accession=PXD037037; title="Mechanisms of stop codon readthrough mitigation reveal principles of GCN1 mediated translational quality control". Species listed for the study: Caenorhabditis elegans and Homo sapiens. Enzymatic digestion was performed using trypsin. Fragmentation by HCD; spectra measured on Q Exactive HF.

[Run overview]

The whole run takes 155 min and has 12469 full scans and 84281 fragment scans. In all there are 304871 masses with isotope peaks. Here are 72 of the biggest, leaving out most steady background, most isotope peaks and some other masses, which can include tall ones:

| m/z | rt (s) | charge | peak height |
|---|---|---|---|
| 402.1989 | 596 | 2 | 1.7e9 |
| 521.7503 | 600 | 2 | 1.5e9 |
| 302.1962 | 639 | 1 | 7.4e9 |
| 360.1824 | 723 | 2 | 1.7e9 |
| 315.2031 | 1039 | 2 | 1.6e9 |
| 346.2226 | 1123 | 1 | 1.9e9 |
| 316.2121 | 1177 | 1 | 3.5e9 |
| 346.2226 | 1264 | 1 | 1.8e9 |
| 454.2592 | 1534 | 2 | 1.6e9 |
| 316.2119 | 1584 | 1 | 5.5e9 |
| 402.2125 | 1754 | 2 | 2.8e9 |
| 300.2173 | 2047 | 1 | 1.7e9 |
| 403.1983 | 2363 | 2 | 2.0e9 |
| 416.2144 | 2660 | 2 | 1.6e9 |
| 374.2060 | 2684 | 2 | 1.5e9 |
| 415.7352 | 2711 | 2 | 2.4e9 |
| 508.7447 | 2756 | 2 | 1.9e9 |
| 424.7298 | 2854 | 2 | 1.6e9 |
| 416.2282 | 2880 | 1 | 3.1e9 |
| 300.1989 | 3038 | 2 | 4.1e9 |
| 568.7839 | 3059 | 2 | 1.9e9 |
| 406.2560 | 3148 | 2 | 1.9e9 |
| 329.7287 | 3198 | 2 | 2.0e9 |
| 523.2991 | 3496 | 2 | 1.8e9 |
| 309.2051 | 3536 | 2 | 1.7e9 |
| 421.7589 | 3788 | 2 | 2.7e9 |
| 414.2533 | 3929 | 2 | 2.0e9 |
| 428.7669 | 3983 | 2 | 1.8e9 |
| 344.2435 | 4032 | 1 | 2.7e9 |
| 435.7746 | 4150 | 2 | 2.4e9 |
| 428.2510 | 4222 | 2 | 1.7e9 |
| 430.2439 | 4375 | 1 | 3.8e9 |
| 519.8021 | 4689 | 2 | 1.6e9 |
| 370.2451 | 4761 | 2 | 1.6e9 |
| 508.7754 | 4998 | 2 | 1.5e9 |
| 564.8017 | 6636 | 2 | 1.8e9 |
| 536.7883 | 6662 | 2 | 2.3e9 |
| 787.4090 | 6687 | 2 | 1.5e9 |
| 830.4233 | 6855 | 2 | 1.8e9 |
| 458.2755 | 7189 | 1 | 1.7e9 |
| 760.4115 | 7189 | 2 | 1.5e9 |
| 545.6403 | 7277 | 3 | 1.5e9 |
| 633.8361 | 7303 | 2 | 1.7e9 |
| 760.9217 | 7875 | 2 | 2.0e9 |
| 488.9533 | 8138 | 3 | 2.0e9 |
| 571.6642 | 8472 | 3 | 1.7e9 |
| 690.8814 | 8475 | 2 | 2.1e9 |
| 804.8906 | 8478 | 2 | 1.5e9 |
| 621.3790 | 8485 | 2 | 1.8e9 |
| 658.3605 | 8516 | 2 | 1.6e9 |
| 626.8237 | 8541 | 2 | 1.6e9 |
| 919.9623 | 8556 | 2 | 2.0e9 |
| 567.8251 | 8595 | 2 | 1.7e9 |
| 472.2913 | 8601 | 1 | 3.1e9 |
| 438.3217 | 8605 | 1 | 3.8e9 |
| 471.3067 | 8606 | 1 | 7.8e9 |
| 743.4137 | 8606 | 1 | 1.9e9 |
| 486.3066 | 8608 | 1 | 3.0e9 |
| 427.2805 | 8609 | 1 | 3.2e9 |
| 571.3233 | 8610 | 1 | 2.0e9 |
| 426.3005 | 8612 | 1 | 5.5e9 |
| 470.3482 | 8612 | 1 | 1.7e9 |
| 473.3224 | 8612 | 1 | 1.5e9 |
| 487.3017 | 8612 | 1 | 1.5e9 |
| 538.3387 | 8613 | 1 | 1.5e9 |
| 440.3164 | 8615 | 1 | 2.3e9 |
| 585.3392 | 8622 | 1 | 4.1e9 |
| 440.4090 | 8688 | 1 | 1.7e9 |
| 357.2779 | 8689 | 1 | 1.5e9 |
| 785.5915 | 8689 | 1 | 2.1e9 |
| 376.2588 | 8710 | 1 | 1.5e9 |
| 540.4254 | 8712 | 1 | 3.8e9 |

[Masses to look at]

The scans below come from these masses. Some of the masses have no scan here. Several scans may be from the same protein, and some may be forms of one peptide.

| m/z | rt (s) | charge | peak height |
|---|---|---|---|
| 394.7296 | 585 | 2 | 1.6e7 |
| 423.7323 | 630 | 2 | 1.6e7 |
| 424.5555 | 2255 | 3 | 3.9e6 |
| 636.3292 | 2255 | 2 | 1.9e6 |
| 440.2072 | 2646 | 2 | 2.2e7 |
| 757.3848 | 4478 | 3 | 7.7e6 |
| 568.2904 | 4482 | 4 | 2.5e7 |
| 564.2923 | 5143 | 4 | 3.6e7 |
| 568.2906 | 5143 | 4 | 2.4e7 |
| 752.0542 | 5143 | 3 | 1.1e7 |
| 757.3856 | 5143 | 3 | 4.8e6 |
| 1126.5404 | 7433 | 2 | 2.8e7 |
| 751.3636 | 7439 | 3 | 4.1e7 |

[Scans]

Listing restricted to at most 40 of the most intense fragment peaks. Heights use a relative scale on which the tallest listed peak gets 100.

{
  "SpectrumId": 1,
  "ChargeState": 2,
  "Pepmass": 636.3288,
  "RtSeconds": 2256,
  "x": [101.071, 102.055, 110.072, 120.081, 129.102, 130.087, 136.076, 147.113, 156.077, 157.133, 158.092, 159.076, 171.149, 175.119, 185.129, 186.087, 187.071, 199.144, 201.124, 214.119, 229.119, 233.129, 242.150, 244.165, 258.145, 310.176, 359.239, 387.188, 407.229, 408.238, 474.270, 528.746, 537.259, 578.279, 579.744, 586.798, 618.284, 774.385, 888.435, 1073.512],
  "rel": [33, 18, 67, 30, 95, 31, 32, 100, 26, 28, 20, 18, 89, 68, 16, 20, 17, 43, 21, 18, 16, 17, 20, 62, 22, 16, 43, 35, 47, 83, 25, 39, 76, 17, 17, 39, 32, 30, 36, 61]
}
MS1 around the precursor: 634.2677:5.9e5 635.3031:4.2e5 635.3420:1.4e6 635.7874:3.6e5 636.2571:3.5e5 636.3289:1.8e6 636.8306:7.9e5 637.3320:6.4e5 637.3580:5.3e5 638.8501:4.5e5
Best candidate: VVGQNHYDIAR
Match probability: 99%
Matched peaks:
m/z 101.071: immonium Q
m/z 110.072: immonium H
m/z 136.076: immonium Y
m/z 157.133: int IA-CO
m/z 158.092: y1-NH3
m/z 171.149: a2
m/z 175.119: y1
m/z 185.129: int IA
m/z 186.087: int GQ
m/z 199.144: b2
m/z 201.124: int DI-CO
m/z 229.119: int DI
m/z 359.239: y3
m/z 474.270: y4
m/z 528.746: y9-NH3^2
m/z 537.259: y9^2
m/z 578.279: y10-NH3^2
m/z 586.798: y10^2
m/z 774.385: y6
m/z 888.435: y7
m/z 1073.512: y9

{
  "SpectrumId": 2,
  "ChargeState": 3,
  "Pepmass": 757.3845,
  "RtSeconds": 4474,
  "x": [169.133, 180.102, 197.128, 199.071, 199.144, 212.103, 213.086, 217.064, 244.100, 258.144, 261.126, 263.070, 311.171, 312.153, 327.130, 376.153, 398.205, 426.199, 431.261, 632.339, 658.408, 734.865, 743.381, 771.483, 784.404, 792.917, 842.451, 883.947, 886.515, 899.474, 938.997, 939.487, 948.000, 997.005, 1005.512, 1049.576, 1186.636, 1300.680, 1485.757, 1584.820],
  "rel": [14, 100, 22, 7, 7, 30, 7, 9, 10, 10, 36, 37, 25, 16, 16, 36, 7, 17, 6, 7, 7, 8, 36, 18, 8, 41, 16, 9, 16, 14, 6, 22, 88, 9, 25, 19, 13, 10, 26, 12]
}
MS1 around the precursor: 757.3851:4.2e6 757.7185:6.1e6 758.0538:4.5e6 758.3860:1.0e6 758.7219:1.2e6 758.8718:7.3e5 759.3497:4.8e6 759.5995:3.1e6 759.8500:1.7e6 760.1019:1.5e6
Best candidate: IM[Oxidation]DPNVVGQNHYDIARGVQK
Match probability: 99%
Matched peaks:
m/z 197.128: b2-CH4SO
m/z 199.144: int VV
m/z 212.103: int PN
m/z 213.086: int DP
m/z 258.144: y2-NH3
m/z 261.126: b2
m/z 263.070: int M[Oxidation]D
m/z 311.171: int PNV
m/z 312.153: b3-CH4SO
m/z 327.130: int DPN
m/z 376.153: b3
m/z 426.199: int DPNV
m/z 431.261: y4
m/z 632.339: y17^3
m/z 658.408: y6
m/z 734.865: y13-NH3^2
m/z 743.381: y13^2
m/z 771.483: y7
m/z 784.404: y14-NH3^2
m/z 792.917: y14^2
m/z 842.451: y15^2
m/z 886.515: y8
m/z 899.474: y16^2
m/z 938.997: y17-H2O^2
m/z 939.487: y17-NH3^2
m/z 948.000: y17^2
m/z 997.005: y18-NH3^2
m/z 1005.512: y18^2
m/z 1049.576: y9
m/z 1186.636: y10
m/z 1300.680: y11
m/z 1485.757: y13
m/z 1584.820: y14

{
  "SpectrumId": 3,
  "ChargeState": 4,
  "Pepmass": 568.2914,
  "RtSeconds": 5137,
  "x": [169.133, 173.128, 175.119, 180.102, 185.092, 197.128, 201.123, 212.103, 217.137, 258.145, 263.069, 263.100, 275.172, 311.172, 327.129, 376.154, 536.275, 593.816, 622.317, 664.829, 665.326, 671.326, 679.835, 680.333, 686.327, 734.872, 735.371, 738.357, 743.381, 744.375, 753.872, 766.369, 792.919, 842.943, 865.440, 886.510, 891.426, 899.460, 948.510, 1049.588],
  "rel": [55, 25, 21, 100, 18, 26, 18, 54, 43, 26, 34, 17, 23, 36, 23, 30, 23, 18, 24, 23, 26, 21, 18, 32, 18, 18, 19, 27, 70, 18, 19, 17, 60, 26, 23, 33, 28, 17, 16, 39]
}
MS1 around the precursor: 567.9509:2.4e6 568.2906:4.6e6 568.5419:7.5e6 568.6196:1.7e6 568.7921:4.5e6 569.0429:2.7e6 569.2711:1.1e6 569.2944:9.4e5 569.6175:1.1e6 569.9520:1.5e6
The same neutral mass as scan 2, at another charge, but 11 min later. Shared peaks include that scan's b3, y8, y9, y13^2, y14^2 and y16^2.
Best candidate: IM[Oxidation]DPNVVGQNHYDIARGVQK
Match probability: 90%
Matched peaks:
m/z 197.128: b2-CH4SO
m/z 258.145: y2-NH3
m/z 275.172: y2
m/z 311.172: int PNV
m/z 327.129: int DPN
m/z 376.154: b3
m/z 593.816: y10^2
m/z 622.317: b6-CH4SO
m/z 686.327: b6
m/z 734.872: y13-NH3^2
m/z 735.371: y13-NH3^2 M+1
m/z 743.381: y13^2
m/z 792.919: y14^2
m/z 886.510: y8
m/z 899.460: y16^2
m/z 1049.588: y9

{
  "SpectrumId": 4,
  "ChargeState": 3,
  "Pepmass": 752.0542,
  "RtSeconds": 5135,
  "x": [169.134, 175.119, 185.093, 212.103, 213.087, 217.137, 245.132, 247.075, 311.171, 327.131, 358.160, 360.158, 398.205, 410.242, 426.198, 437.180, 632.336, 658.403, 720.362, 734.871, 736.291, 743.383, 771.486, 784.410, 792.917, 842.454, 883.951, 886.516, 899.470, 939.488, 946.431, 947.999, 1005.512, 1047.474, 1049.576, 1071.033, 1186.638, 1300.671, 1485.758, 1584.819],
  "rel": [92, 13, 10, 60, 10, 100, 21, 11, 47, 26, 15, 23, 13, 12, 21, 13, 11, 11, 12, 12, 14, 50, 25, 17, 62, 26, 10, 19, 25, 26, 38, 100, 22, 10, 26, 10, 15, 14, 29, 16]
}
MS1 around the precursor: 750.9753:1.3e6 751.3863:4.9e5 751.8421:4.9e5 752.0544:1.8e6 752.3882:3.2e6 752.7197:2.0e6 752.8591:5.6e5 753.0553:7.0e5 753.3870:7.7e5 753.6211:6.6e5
Compared with scan 2, the neutral mass is about 15.99 Da lighter. The peaks in common include scan 2's y13^2, y14, y14^2, y15^2, y16^2, y17^2, y17^3 and y18^2. Shifted by that mass: scan 2's b2 to 245.132, b3 to 360.158.
Best candidate: IMDPNVVGQNHYDIARGVQK
Match probability: 99%
Matched peaks:
m/z 185.093: int DP-CO
m/z 212.103: int PN
m/z 213.087: int DP
m/z 217.137: a2
m/z 245.132: b2
m/z 247.075: int MD
m/z 311.171: int PNV
m/z 327.131: int DPN
m/z 360.158: b3
m/z 410.242: int PNVV
m/z 426.198: int DPNV
m/z 632.336: y17^3
m/z 658.403: y6
m/z 734.871: y13-NH3^2
m/z 743.383: y13^2
m/z 771.486: y7
m/z 784.410: y14-NH3^2
m/z 792.917: y14^2
m/z 842.454: y15^2
m/z 886.516: y8
m/z 899.470: y16^2
m/z 939.488: y17-NH3^2
m/z 947.999: y17^2
m/z 1005.512: y18^2
m/z 1049.576: y9
m/z 1071.033: y19^2
m/z 1186.638: y10
m/z 1300.671: y11
m/z 1485.758: y13
m/z 1584.819: y14

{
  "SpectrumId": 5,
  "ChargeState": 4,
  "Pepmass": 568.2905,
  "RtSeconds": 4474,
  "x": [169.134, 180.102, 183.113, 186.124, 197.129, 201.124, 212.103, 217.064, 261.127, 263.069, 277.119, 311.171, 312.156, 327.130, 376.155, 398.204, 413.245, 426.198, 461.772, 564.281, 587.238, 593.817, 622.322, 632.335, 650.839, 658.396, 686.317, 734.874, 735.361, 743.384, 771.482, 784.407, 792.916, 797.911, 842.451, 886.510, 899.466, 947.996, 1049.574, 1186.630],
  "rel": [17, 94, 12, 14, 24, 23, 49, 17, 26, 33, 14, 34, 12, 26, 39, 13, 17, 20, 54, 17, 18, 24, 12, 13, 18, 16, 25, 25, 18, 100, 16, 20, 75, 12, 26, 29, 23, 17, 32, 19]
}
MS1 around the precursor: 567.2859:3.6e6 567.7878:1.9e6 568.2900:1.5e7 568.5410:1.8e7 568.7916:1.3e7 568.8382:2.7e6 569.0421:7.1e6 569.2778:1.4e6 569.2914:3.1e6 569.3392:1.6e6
Same neutral mass as scan 2, in a different charge state and at about the same time. The peaks in common include scan 2's y9, y10, y13^2, y14^2, y15^2, y16^2, y17^2 and y17^3.
Best candidate: IM[Oxidation]DPNVVGQNHYDIARGVQK
Match probability: 99%
Matched peaks:
m/z 197.129: b2-CH4SO
m/z 212.103: int PN
m/z 261.127: b2
m/z 263.069: int M[Oxidation]D
m/z 311.171: int PNV
m/z 312.156: b3-CH4SO
m/z 327.130: int DPN
m/z 376.155: b3
m/z 426.198: int DPNV
m/z 593.817: y10^2
m/z 622.322: b6-CH4SO
m/z 632.335: y17^3
m/z 650.839: y11^2
m/z 658.396: y6
m/z 686.317: b6
m/z 734.874: y13-NH3^2
m/z 743.384: y13^2
m/z 771.482: y7
m/z 784.407: y14-NH3^2
m/z 792.916: y14^2
m/z 842.451: y15^2
m/z 886.510: y8
m/z 899.466: y16^2
m/z 947.996: y17^2
m/z 1049.574: y9
m/z 1186.630: y10

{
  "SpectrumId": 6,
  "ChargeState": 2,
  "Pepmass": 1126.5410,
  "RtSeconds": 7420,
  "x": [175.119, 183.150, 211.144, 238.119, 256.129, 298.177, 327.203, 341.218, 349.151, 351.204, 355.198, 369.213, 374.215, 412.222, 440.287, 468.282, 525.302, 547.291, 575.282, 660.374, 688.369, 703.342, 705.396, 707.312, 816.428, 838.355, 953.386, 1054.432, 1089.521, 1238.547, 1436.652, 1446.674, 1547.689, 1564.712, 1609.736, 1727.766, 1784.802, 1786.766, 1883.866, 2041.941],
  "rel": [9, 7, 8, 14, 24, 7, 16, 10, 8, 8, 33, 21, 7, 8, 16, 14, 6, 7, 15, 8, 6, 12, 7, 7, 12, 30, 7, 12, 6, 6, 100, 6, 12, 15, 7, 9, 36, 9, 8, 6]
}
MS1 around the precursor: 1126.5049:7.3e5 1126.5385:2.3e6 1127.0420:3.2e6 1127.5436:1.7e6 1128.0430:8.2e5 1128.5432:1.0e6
Best candidate: IPSAVGYQPTLATDMGSMQER
Match probability: 99%
Matched peaks:
m/z 175.119: y1
m/z 183.150: a2
m/z 211.144: b2
m/z 238.119: int PSA-H2O
m/z 256.129: int PSA
m/z 298.177: b3
m/z 341.218: a4
m/z 349.151: int GYQ
m/z 351.204: b4-H2O
m/z 355.198: int PSAV
m/z 369.213: b4
m/z 412.222: int PSAVG
m/z 440.287: a5
m/z 468.282: b5
m/z 525.302: b6
m/z 575.282: int PSAVGY
m/z 660.374: a7
m/z 688.369: b7
m/z 707.312: y6
m/z 816.428: b8
m/z 838.355: y7
m/z 953.386: y8
m/z 1054.432: y9
m/z 1238.547: y11
m/z 1436.652: y13
m/z 1547.689: y14-NH3
m/z 1564.712: y14
m/z 1727.766: y15
m/z 1784.802: y16
m/z 1883.866: y17
m/z 2041.941: y19

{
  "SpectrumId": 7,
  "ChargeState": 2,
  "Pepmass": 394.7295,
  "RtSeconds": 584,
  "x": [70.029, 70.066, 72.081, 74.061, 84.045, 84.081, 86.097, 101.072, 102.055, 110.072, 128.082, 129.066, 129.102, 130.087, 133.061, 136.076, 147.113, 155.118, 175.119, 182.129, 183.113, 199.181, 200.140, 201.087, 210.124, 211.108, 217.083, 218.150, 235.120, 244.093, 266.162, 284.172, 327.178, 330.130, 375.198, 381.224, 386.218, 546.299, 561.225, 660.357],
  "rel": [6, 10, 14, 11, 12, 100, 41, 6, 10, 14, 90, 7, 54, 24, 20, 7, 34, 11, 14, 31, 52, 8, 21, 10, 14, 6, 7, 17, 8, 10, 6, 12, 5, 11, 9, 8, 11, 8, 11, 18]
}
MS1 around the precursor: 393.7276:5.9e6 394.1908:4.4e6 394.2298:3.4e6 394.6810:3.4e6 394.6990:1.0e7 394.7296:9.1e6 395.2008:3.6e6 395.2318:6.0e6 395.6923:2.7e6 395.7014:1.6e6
Best candidate: KAEELAK
Match probability: 98%
Matched peaks:
m/z 84.045: immonium E-H2O
m/z 84.081: immonium K-NH3
m/z 86.097: immonium L/I
m/z 102.055: immonium E
m/z 129.102: y1-H2O
m/z 130.087: y1-NH3
m/z 147.113: y1
m/z 182.129: b2-H2O
m/z 183.113: b2-NH3
m/z 200.140: b2
m/z 218.150: y2
m/z 330.130: int AEE
m/z 386.218: precursor-NH3^2
m/z 660.357: y6

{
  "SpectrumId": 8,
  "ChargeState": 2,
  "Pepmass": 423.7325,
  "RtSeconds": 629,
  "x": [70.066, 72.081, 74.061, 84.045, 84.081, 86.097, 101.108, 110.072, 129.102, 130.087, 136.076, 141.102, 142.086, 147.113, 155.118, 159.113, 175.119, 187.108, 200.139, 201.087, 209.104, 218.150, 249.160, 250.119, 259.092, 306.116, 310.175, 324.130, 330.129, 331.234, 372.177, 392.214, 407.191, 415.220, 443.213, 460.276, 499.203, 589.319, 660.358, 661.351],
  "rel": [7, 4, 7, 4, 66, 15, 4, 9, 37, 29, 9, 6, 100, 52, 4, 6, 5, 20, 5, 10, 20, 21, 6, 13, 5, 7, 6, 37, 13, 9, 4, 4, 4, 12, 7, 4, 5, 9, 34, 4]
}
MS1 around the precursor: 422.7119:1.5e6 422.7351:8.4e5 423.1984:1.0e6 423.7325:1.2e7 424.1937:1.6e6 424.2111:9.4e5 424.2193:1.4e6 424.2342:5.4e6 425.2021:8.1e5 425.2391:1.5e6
Against scan 7, this peptide measures about 58.01 Da heavier. The peaks in common include that scan's y1, y2 and y6.
Best candidate: K[Carboxymethyl]AEELAK
Match probability: 75%
Matched peaks:
m/z 84.045: immonium E-H2O
m/z 84.081: immonium K-NH3
m/z 86.097: immonium L/I
m/z 101.108: immonium K
m/z 129.102: y1-H2O
m/z 130.087: y1-NH3
m/z 147.113: y1
m/z 159.113: a1
m/z 200.139: y2-H2O
m/z 218.150: y2
m/z 330.129: int AEE
m/z 331.234: y3
m/z 372.177: int EEL
m/z 415.220: precursor-NH3^2
m/z 443.213: int AEEL
m/z 460.276: y4
m/z 499.203: b4-NH3
m/z 589.319: y5
m/z 660.358: y6

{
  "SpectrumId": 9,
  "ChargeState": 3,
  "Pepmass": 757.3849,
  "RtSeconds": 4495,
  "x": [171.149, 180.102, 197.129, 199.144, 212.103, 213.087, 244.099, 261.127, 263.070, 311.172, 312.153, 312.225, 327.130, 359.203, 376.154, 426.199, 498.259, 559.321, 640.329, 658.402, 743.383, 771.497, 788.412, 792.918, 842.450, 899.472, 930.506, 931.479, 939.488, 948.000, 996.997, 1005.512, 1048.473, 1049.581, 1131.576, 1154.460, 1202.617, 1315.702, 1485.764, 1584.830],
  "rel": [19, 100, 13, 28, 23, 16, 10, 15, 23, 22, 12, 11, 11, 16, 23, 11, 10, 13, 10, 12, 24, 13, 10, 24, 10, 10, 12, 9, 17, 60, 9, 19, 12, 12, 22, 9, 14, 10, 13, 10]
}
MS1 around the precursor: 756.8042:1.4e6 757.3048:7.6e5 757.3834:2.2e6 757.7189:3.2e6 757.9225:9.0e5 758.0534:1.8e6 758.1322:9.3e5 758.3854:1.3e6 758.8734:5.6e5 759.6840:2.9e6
The same neutral mass as scan 5, in a different charge state and at about the same time. Shared peaks include that scan's b3, y6, y9, y13^2, y14^2, y15^2, y16^2 and y17^2.
Best candidate: IM[Oxidation]DPNVVGQNHYDIARGVQK
Match probability: 90%
Matched peaks:
m/z 197.129: b2-CH4SO
m/z 261.127: b2
m/z 311.172: int PNV
m/z 327.130: int DPN
m/z 376.154: b3
m/z 426.199: int DPNV
m/z 658.402: y6
m/z 743.383: y13^2
m/z 792.918: y14^2
m/z 842.450: y15^2
m/z 899.472: y16^2
m/z 939.488: y17-NH3^2
m/z 948.000: y17^2
m/z 996.997: y18-NH3^2
m/z 1005.512: y18^2
m/z 1049.581: y9
m/z 1485.764: y13
m/z 1584.830: y14

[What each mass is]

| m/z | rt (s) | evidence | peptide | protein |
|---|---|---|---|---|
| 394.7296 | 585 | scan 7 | KAEELAK | atp-2 |
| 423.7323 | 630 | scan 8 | K[Carboxymethyl]AEELAK (uncertain) | atp-2, if the peptide is right |
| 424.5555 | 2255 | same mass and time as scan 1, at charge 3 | VVGQNHYDIAR | atp-2 |
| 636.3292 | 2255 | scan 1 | VVGQNHYDIAR | atp-2 |
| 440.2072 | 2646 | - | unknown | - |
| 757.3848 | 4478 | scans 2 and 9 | IM[Oxidation]DPNVVGQNHYDIARGVQK | atp-2 |
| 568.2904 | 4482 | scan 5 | IM[Oxidation]DPNVVGQNHYDIARGVQK | atp-2 |
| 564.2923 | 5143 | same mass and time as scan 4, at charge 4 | IMDPNVVGQNHYDIARGVQK | atp-2 |
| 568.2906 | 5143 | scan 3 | IM[Oxidation]DPNVVGQNHYDIARGVQK | atp-2 |
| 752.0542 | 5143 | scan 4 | IMDPNVVGQNHYDIARGVQK | atp-2 |
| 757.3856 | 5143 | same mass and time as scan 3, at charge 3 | IM[Oxidation]DPNVVGQNHYDIARGVQK | atp-2 |
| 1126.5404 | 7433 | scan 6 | IPSAVGYQPTLATDMGSMQER | atp-2 |
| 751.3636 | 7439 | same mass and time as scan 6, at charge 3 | IPSAVGYQPTLATDMGSMQER | atp-2 |

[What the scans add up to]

- Scans 1, 2, 3, 4, 5, 6, 7 and 9: 4 peptides of ATP synthase subunit beta, mitochondrial (atp-2, P46561). These scans cover residues 334-354, 416-435 and 528-534 of its 538 residues. Scan 8 may belong here too.